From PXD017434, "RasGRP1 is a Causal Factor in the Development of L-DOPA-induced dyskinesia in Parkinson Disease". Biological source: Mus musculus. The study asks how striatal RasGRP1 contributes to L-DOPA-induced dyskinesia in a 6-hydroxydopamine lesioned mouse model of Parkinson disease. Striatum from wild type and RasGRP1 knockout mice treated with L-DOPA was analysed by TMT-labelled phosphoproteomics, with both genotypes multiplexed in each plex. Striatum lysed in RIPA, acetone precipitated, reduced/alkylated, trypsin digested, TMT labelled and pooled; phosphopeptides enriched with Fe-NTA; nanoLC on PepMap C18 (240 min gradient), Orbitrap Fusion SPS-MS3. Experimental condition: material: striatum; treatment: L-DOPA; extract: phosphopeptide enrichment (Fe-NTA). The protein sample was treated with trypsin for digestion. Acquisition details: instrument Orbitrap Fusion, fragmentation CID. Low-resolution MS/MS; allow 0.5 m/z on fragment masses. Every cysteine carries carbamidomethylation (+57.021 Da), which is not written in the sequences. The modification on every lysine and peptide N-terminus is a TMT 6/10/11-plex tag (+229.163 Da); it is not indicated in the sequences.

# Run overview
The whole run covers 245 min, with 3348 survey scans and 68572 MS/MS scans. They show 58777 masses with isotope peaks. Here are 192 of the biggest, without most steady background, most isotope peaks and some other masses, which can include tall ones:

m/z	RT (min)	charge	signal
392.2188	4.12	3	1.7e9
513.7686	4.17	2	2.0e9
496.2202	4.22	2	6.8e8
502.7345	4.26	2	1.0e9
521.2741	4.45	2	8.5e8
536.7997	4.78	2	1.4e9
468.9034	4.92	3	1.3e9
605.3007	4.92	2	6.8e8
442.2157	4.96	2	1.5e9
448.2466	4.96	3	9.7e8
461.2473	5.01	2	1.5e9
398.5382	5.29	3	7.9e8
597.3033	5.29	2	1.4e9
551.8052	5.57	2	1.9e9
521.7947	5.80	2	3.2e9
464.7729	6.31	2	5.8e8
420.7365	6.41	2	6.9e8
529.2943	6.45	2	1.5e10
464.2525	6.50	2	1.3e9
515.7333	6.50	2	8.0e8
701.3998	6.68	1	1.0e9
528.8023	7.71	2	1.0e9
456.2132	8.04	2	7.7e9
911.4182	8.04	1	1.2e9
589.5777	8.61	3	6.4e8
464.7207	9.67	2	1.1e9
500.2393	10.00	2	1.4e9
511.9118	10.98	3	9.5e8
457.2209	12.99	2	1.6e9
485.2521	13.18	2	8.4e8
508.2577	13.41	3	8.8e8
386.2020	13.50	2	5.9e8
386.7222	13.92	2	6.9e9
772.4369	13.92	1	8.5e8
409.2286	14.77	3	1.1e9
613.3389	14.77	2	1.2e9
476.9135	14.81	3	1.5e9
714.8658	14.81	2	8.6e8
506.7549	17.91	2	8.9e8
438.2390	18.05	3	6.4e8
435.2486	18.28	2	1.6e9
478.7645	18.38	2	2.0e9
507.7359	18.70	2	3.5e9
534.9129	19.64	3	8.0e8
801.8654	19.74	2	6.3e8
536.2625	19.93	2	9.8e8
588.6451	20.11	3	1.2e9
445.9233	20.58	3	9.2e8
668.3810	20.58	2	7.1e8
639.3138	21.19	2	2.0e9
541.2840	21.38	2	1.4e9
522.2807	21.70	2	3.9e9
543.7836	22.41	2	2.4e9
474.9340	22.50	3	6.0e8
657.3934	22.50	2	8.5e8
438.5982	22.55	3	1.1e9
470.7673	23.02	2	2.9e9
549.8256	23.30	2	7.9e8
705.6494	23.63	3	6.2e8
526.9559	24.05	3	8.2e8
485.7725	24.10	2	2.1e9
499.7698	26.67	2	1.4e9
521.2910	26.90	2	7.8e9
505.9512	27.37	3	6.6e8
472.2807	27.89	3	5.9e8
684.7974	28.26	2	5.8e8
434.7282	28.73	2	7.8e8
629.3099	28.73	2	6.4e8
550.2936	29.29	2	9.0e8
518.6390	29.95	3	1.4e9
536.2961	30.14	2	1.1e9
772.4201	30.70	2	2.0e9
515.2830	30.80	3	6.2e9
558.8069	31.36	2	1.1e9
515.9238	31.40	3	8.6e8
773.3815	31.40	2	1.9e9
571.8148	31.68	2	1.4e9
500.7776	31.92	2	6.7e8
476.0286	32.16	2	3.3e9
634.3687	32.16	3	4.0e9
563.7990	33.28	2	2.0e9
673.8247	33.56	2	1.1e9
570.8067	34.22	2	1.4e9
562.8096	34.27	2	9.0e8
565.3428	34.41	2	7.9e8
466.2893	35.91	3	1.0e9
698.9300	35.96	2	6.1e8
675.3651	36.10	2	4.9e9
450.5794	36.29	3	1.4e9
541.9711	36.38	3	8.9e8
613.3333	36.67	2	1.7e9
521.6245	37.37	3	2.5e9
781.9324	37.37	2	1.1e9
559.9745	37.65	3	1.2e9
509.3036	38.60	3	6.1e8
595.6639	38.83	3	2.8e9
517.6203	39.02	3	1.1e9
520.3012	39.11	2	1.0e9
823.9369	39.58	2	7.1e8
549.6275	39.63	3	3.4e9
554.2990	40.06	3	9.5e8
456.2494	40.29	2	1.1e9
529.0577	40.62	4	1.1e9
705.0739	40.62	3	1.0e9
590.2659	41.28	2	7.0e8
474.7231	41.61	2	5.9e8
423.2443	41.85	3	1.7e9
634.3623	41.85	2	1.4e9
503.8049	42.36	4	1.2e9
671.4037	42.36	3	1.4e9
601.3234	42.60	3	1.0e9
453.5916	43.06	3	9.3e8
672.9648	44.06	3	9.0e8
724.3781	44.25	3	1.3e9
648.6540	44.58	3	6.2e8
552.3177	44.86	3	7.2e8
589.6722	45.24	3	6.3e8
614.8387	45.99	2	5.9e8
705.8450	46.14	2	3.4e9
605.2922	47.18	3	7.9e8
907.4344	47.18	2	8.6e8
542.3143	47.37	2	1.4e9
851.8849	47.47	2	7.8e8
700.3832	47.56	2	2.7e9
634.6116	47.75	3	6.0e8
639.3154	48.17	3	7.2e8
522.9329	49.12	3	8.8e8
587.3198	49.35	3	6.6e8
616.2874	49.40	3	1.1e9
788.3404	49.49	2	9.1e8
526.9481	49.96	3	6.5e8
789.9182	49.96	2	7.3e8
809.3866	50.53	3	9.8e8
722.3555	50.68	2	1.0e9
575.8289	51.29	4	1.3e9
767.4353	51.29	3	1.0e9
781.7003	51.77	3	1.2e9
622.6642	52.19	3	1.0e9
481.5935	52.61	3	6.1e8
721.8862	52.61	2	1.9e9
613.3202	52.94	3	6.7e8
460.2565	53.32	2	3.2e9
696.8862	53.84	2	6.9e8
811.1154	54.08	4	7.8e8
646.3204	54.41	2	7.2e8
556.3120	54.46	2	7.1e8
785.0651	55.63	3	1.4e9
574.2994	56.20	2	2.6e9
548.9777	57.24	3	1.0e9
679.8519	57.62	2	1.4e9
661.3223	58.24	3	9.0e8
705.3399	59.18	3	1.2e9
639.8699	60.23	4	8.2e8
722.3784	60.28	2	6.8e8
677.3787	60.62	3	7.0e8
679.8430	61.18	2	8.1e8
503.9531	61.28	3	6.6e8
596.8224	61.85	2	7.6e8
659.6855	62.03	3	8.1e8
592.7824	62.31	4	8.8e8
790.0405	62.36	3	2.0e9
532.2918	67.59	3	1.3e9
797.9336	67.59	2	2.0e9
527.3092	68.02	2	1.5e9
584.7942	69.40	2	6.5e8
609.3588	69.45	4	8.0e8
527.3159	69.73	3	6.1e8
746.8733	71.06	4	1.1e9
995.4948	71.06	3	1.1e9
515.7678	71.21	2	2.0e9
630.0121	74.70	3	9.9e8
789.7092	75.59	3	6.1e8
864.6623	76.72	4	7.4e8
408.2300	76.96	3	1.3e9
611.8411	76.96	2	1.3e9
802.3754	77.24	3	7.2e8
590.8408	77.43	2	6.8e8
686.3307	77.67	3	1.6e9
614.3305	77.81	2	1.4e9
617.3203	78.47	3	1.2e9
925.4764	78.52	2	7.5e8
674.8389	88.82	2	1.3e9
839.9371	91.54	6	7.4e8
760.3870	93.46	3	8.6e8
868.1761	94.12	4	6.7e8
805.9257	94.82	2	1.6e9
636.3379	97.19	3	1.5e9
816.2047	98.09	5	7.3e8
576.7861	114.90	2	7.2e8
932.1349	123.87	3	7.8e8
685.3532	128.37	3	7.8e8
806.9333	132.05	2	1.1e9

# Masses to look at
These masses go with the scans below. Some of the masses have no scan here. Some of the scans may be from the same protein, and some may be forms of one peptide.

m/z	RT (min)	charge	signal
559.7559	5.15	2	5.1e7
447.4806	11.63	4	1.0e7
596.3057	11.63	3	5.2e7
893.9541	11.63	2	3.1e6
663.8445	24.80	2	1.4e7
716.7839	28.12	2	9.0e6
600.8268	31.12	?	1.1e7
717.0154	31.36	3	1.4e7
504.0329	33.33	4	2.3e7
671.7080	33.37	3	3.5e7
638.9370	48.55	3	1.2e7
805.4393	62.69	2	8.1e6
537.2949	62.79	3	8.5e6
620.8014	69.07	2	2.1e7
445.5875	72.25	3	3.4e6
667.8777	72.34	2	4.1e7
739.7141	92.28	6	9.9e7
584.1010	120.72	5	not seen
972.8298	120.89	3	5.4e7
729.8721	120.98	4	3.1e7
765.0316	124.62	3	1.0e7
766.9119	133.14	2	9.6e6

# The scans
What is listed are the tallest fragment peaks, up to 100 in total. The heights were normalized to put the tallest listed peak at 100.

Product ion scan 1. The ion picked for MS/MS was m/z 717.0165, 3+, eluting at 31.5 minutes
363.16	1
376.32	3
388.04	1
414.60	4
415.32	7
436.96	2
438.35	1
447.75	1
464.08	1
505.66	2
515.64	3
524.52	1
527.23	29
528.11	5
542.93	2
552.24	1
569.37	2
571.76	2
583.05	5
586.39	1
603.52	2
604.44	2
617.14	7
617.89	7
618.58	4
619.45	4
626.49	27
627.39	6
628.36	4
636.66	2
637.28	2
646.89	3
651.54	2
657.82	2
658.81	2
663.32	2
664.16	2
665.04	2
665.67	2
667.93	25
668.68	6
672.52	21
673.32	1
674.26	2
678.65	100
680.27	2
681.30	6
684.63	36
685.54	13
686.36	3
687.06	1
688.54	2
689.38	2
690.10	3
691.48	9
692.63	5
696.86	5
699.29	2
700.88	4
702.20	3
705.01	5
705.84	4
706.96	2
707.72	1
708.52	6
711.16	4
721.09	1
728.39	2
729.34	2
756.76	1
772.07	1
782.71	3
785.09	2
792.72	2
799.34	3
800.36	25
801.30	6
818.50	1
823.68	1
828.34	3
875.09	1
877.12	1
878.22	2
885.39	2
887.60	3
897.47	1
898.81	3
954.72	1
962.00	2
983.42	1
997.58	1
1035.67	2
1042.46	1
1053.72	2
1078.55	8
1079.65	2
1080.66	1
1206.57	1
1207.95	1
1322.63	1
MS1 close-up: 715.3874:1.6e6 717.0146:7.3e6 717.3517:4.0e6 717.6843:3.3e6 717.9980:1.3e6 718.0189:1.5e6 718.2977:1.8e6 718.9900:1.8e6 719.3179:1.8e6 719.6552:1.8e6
Shortlist:
- GAAGGSSTPT(ph)PQHGEEK [85%]
- GAAGGSST(ph)PTPQHGEEK [10%]
Ion assignments (best match): y1 376.32; y4 691.48; y5 828.34; y7^2 527.23; y10-H3PO4^2 667.93; b7-H2O 699.29; b8-H2O 800.36; b10-H2O 1078.55; precursor-H3PO4^3 684.63; y4 M+1 692.63; b8-H2O M+1 801.30; b10-H2O M+1 1079.65

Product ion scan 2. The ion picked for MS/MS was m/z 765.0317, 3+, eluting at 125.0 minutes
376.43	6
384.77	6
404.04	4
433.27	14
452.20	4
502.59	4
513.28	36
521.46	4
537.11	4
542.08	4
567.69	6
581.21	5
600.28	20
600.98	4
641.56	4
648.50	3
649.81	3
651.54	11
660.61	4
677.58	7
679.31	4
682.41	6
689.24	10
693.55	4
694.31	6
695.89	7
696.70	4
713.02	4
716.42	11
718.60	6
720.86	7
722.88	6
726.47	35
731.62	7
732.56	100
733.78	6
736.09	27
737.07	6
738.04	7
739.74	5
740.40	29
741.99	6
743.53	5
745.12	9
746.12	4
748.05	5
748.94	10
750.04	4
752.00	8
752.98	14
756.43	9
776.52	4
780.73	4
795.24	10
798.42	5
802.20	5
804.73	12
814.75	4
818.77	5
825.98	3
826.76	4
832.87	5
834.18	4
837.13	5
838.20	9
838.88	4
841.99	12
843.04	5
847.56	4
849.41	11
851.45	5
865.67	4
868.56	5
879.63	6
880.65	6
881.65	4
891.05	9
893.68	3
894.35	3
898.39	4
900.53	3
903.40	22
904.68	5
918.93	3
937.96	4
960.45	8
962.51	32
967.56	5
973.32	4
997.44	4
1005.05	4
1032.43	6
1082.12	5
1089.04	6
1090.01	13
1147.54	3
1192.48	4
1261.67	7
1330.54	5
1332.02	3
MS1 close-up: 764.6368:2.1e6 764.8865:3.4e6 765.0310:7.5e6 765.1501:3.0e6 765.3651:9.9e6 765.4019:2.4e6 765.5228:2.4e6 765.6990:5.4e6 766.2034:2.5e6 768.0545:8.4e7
Shortlist:
- NSAGGTSVGWDS(ph)PPASPLQR [98%]
Ion assignments: y4 513.28; y5 600.28; y8^2 433.27; y9 1032.43; y10 1147.54; y13^2 745.12; b8 903.40; b9 960.45; b16^2 891.05; b12-H3PO4 1330.54; b16-H3PO4^2 841.99; precursor-H3PO4^3 732.56

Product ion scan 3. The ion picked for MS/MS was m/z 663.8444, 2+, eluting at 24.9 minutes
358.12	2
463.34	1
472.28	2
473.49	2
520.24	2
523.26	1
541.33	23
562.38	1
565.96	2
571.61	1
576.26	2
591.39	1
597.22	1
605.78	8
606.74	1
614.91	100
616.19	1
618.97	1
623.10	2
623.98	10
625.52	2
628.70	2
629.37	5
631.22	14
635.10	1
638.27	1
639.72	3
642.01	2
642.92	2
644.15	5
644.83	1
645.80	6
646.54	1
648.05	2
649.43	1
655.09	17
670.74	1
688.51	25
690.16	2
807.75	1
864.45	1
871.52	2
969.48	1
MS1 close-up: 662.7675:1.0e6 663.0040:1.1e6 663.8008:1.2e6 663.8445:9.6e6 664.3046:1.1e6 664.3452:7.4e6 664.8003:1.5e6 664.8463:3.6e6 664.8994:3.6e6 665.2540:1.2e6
Shortlist:
- QNS(ph)PAGSK [99%]
Ion assignments: y3 520.24; y5 688.51; y7-H3PO4 871.52; b3-H3PO4 541.33; precursor-H3PO4^2 614.91; precursor-H2O^2 655.09

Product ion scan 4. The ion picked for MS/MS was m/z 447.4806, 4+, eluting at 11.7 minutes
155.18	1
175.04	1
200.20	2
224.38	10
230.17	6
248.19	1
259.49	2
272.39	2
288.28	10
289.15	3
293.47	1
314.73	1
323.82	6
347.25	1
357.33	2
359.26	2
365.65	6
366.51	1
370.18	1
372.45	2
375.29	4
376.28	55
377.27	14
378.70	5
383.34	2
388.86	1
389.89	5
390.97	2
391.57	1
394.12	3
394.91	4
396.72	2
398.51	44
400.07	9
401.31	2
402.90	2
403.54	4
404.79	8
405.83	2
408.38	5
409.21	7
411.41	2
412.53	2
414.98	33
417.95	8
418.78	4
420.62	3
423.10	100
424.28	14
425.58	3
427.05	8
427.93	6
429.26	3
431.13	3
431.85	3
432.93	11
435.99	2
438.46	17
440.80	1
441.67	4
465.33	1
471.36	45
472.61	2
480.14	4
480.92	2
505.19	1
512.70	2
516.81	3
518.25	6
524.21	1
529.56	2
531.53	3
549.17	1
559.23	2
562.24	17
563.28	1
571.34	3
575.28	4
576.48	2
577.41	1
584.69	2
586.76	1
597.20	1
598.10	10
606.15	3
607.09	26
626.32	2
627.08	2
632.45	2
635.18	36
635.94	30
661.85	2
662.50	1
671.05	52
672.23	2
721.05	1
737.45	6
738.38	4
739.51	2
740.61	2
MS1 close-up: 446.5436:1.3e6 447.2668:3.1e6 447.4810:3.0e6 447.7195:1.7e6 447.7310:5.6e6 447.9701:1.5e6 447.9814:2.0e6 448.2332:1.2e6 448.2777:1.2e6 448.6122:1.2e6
Shortlist:
- SHHANS(ph)PTAGAAK [85%]
- SHHANSPT(ph)AGAAK [10%]
Ion assignments (best match): y1 376.28; y2^2 224.38; y3 518.25; y4 575.28; y4^2 288.28; b9^2 607.09; b10^2 635.18; b11^2 671.05; b12^3 471.36; b8-H2O^2 562.24; b11-H3PO4^3 414.98; precursor-H3PO4^4 423.10; y1 M+1 377.27

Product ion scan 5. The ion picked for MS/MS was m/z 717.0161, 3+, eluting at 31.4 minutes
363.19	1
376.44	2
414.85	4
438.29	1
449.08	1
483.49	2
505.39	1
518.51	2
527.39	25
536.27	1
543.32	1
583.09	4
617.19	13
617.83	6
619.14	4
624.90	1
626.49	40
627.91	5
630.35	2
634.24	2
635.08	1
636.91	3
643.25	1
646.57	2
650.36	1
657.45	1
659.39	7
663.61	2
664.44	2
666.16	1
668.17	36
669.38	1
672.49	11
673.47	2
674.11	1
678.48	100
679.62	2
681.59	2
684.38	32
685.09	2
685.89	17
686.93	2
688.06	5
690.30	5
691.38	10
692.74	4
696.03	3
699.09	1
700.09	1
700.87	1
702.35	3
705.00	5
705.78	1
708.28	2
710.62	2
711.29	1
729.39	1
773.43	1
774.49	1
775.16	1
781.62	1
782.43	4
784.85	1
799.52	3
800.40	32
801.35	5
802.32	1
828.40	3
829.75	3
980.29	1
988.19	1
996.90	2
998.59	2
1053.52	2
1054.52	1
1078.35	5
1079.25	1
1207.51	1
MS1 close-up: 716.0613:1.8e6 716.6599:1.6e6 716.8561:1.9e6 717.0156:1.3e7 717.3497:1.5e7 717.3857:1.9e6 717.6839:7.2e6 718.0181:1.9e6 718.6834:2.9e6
The same precursor as scan 1 and at about the same time. Recurring here: scan 1's y1, y4, y5 and y7^2.
Shortlist:
- GAAGGSSTPT(ph)PQHGEEK [70%]
- GAAGGSST(ph)PTPQHGEEK [20%]
- GAAGGSS(ph)TPTPQHGEEK [5%]
Ion assignments (best match): y1 376.44; y4 691.38; y5 828.40; y5^2 414.85; y7 1053.52; y7^2 527.39; b6 630.35; y10-H3PO4^2 668.17; b8-H2O 800.40; y3-NH3 or y9-H3PO4^2 617.19; precursor-H3PO4^3 684.38; b8-H2O M+1 801.35; y7 M+1 1054.52

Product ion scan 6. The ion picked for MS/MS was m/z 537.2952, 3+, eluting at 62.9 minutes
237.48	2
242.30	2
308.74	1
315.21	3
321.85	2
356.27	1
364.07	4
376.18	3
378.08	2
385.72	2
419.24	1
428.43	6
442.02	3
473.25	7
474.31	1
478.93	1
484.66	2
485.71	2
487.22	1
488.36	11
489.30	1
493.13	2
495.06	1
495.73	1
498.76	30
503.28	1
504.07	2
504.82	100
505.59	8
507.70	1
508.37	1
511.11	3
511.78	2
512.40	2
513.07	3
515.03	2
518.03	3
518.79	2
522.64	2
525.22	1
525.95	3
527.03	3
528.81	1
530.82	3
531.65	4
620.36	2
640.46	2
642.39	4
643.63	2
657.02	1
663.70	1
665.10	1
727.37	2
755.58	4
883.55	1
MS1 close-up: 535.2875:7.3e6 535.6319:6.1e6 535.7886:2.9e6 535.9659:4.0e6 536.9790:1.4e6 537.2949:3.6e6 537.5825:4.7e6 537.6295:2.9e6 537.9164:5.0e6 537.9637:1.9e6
Shortlist:
- QQGVLQSS(ph)PK [95%]
Ion assignments: y1 376.18; y2 473.25; y3 640.46; y4 727.37; y5^2 428.43; b4 642.39; b5 755.58; y4-H3PO4^2 315.21; precursor-H3PO4^3 504.82; y2 M+1 474.31

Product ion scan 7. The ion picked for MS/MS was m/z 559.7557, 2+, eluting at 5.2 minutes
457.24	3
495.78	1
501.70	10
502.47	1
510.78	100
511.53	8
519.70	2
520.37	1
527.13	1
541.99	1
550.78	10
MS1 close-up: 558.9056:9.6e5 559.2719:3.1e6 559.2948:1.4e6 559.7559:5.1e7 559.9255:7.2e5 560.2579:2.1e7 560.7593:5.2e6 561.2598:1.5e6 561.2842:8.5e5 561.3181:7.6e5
Shortlist:
- ASS(ph)SGSASR [20%]
- AS(ph)SSGSASR [15%]
- ASSS(ph)GSASR [10%]
- ASSSGS(ph)ASR [5%]
Ion assignments (best match): b3-H3PO4 457.24; precursor-H3PO4^2 510.78; precursor-H2O^2 550.78

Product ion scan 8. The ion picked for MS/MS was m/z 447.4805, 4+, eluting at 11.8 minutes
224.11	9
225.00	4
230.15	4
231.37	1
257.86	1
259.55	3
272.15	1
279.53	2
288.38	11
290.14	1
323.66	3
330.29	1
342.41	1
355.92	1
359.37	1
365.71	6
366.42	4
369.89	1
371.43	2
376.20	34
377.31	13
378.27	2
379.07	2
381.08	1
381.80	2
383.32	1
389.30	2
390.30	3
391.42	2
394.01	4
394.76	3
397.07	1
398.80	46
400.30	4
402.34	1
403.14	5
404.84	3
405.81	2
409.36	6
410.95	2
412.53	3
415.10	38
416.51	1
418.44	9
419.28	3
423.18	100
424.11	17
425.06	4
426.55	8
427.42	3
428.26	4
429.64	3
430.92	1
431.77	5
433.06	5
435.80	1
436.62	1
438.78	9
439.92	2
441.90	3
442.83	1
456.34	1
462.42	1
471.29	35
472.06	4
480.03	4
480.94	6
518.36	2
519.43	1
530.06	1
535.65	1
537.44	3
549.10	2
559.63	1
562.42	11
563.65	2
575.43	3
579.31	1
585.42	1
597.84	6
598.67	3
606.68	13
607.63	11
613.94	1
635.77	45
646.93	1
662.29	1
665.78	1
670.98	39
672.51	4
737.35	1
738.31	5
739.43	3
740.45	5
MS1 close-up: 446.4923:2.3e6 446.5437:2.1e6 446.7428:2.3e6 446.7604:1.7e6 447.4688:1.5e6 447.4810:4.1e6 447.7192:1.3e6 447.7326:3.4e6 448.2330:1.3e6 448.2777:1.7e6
Same precursor as scan 4 and at about the same time. Recurring here: scan 4's b9^2, b11^2, b12^3, y1, y2^2, y4 and y4^2.
Shortlist:
- SHHANS(ph)PTAGAAK [80%]
- SHHANSPT(ph)AGAAK [15%]
Ion assignments (best match): y1 376.20; y2^2 224.11; y4 575.43; y4^2 288.38; b9^2 606.68; b10^2 635.77; b11^2 670.98; b12^3 471.29; b8-H2O^2 562.42; b11-H3PO4^3 415.10; b12-H3PO4^3 438.78; precursor-H3PO4^4 423.18; y1 M+1 377.31

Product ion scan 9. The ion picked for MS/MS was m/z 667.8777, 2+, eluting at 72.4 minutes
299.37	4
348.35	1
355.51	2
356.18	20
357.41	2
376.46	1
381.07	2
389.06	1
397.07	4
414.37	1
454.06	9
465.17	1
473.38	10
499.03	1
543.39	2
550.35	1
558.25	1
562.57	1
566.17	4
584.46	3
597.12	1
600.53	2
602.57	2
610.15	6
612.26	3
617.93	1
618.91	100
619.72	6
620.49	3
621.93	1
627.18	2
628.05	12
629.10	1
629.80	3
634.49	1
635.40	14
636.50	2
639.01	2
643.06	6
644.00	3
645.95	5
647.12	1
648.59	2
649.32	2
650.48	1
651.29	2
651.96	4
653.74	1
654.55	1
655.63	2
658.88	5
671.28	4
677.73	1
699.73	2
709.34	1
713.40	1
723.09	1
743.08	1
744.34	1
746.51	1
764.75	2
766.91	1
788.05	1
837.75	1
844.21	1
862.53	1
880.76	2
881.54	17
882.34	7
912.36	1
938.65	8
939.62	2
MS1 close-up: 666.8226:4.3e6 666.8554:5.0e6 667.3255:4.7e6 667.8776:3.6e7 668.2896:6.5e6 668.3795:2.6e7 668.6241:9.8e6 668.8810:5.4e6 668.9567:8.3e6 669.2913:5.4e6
Shortlist:
- GS(ph)PLPTPK [95%]
Ion assignments: y2 473.38; y4 671.28; y6 881.54; b2 454.06; b2-H3PO4 356.18; b4-H3PO4 566.17; precursor-H3PO4^2 618.91; precursor-H2O^2 658.88; y6 M+1 882.34

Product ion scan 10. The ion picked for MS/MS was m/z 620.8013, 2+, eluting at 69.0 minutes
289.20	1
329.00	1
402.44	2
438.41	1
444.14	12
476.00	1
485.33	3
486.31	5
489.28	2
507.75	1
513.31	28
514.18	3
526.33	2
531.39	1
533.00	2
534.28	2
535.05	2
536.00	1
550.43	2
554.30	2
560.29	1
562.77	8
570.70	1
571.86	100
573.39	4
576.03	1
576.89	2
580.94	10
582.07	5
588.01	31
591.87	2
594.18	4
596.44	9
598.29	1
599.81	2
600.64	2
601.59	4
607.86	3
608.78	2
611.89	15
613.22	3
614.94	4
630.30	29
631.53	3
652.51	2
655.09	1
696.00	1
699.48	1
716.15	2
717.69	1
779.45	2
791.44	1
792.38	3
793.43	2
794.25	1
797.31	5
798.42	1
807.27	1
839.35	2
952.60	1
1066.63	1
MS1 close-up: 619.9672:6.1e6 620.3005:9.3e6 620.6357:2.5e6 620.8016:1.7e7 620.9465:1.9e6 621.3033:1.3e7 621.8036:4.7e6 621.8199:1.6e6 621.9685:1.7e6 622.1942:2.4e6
Shortlist:
- VDS(ph)PMLNR [99%]
Ion assignments: y5 630.30; y6 797.31; b2 444.14; b5 839.35; y5-NH3 613.22; b3-H3PO4 513.31; b3-NH3 594.18; precursor-H3PO4^2 571.86; precursor-H2O^2 611.89; b3-H3PO4 M+1 514.18; y6 M+1 798.42

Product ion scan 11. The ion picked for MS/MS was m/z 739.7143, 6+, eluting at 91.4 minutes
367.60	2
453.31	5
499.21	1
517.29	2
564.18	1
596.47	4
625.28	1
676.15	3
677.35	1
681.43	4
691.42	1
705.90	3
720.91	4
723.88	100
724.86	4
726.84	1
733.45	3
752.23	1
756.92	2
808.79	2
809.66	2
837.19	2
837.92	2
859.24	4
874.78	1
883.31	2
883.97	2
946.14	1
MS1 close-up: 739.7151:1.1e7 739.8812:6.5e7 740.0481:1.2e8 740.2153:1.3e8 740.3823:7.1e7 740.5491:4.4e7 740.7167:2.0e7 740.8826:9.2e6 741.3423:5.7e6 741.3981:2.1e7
Shortlist: no peptide assigned

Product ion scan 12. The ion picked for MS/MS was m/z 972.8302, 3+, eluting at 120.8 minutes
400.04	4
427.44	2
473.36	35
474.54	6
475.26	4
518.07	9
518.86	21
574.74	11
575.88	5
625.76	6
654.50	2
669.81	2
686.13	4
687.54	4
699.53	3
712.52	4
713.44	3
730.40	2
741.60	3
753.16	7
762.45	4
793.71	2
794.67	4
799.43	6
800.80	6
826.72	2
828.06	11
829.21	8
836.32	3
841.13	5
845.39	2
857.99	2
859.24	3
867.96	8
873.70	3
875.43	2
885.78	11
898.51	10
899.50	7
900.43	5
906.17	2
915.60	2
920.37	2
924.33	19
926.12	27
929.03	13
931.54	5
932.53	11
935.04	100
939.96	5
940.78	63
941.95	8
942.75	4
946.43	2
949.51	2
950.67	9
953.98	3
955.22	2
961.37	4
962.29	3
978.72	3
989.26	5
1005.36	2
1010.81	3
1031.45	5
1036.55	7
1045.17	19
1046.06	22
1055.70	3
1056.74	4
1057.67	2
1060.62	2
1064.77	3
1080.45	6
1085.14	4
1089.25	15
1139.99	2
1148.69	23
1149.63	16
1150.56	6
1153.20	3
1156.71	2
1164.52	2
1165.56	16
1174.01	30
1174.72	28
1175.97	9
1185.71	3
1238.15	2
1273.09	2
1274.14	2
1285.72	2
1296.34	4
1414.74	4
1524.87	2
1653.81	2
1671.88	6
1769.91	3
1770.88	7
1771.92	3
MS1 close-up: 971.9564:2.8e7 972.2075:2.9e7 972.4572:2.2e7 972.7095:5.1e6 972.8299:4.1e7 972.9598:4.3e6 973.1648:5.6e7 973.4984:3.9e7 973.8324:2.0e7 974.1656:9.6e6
Shortlist:
- PGSSQLVHIPEETQENISTS(ph)PK [85%]
- PGSSQLVHIPEETQENIST(ph)SPK [5%]
- PGSSQLVHIPEETQENIS(ph)TSPK [5%]
Ion assignments (best match): y2 473.36; y12 1671.88; b6 799.43; b7 898.51; b9 1148.69; b9^2 574.74; b15^2 931.54; b17^2 1045.17; y5-H3PO4 730.40; y6-NH3 924.33; y14-H2O^2 932.53; y19-H3PO4^2 1174.72; b20-H3PO4^2 1174.01; y2 M+1 474.54; b7 M+1 899.50; b9 M+1 1149.63

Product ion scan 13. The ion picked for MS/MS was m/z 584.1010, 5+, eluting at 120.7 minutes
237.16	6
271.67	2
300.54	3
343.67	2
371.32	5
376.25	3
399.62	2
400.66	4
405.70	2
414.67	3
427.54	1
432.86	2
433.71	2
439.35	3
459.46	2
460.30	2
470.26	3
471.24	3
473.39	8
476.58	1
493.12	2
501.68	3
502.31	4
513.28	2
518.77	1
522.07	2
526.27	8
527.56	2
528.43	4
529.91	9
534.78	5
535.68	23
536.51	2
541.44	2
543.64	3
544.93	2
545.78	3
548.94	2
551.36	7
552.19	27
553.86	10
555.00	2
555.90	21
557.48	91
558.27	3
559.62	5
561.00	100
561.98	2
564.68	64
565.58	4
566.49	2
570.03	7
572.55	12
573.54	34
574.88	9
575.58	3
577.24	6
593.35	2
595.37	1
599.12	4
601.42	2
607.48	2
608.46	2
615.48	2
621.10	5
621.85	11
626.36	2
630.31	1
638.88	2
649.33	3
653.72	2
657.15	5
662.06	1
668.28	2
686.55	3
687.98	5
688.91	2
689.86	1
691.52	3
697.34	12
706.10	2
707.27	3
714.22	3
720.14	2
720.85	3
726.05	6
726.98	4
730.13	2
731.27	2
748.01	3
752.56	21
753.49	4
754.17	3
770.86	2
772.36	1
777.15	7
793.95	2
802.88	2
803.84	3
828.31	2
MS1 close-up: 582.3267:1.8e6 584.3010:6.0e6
Shortlist:
- PGSSQLVHIPEETQENISTS(ph)PK [85%]
- PGSSQLVHIPEETQENIS(ph)TSPK [5%]
- PGSSQLVHIPEETQENIST(ph)SPK [5%]
Ion assignments (best match): y1 376.25; y2 473.39; b9^2 574.88; b12^2 752.56; precursor-H3PO4^5 564.68

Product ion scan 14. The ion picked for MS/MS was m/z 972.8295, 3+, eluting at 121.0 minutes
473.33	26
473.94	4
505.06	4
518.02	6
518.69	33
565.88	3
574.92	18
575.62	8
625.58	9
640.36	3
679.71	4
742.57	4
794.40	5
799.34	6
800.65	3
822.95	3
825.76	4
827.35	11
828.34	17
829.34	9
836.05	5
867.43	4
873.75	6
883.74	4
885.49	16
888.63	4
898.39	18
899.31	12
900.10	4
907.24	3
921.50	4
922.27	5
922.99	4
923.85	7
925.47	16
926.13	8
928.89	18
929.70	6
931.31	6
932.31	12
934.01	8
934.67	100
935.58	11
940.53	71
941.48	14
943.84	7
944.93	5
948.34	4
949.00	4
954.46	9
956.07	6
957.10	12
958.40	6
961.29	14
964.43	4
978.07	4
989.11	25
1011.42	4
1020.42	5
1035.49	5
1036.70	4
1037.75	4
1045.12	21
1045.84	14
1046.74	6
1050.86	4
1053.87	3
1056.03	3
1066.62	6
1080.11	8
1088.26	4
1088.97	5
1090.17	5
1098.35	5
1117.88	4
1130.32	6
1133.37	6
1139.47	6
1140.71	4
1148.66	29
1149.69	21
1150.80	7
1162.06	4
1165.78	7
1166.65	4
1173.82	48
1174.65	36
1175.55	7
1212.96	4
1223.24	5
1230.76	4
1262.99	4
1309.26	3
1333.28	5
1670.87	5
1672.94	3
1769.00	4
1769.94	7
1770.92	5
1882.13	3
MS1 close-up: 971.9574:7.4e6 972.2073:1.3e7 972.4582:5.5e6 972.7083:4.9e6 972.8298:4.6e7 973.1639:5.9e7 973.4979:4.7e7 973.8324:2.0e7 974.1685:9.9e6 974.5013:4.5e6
Same precursor as scan 12 and at about the same time. The peaks in common include that scan's b7, b9, b9^2, b17^2 and y2.
Shortlist:
- PGSSQLVHIPEETQENISTS(ph)PK [95%]
Ion assignments: y2 473.33; y3 640.36; y5 828.34; b7 898.39; b8 1035.49; b8^2 518.69; b9 1148.66; b9^2 574.92; b17^2 1045.12; y12-H2O^2 827.35; y13-H3PO4 1670.87; y13-H3PO4^2 836.05; y15-H3PO4^2 961.29; b20-H3PO4^2 1173.82; precursor-H3PO4^3 940.53; y5 M+1 829.34; b7 M+1 899.31; b9 M+1 1149.69

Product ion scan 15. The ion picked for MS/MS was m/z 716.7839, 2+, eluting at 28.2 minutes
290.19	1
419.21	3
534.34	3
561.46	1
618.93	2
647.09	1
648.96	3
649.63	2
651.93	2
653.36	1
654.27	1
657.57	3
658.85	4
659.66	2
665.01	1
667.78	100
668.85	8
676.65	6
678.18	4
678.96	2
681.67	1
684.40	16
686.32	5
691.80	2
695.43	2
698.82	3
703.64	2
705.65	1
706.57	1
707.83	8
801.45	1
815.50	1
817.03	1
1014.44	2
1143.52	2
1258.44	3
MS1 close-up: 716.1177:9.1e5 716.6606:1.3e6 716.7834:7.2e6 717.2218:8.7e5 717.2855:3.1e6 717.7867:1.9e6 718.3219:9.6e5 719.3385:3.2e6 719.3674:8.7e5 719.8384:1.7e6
Shortlist:
- MQNT(ph)DDEDR [99%]
Ion assignments: y2 290.19; y3 419.21; y4 534.34; b6 1014.44; b7 1143.52; b8 1258.44; b4-H3PO4 686.32; b5-H3PO4 801.45; precursor-H3PO4^2 667.78; precursor-H2O^2 707.83

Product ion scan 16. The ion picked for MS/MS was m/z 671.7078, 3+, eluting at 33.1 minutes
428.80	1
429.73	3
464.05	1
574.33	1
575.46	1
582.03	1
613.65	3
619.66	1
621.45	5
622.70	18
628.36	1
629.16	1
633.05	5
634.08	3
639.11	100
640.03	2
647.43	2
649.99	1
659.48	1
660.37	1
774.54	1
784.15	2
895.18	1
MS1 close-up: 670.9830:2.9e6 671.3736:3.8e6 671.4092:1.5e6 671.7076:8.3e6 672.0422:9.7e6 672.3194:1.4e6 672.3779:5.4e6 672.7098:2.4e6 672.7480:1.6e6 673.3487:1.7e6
Shortlist:
- RKDS(ph)AQDVQAK [99%]
Ion assignments: b3^2 429.73; b7-H3PO4^2 621.45; precursor-H3PO4^3 639.11

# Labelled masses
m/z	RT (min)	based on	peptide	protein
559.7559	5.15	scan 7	ASS(ph)SGSASR (only a guess)	Mapre2, if the peptide is right
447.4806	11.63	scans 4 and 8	SHHANS(ph)PTAGAAK (site uncertain)	Mapre2
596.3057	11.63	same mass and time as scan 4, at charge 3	SHHANS(ph)PTAGAAK (site uncertain)	Mapre2
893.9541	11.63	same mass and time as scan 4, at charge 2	SHHANS(ph)PTAGAAK (site uncertain)	Mapre2
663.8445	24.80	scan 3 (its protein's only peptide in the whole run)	QNS(ph)PAGSK	Atxn2 (rests on one peptide)
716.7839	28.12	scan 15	MQNT(ph)DDEDR	Leo1
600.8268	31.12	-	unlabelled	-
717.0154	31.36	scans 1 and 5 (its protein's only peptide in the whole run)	GAAGGSSTPT(ph)PQHGEEK (site uncertain)	Lzts3 (rests on one peptide)
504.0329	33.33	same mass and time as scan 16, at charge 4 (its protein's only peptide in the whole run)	RKDS(ph)AQDVQAK	Flii (rests on one peptide)
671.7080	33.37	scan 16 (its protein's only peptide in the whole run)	RKDS(ph)AQDVQAK	Flii (rests on one peptide)
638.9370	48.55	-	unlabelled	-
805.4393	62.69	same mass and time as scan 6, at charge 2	QQGVLQSS(ph)PK	Plppr4
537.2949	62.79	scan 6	QQGVLQSS(ph)PK	Plppr4
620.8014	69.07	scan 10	VDS(ph)PMLNR	Brsk2
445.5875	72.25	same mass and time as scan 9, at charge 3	GS(ph)PLPTPK	Brsk2
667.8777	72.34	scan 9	GS(ph)PLPTPK	Brsk2
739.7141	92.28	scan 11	unlabelled	-
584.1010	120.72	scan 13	PGSSQLVHIPEETQENISTS(ph)PK (site uncertain)	Plppr4
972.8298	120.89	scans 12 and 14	PGSSQLVHIPEETQENISTS(ph)PK	Plppr4
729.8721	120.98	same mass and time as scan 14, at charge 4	PGSSQLVHIPEETQENISTS(ph)PK	Plppr4
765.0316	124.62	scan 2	NSAGGTSVGWDS(ph)PPASPLQR	Snta1
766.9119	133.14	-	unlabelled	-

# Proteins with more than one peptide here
- Scans 6, 12, 13 and 14: 2 peptides of Phospholipid phosphatase-related protein type 4 (Plppr4, Q7TME0). These scans cover residues 530-551 and 587-596 of its 766 residues.
- Scans 9 and 10: 2 peptides of Serine/threonine-protein kinase BRSK2 (Brsk2, Q69Z98). These scans cover residues 366-373 and 439-446 of its 735 residues.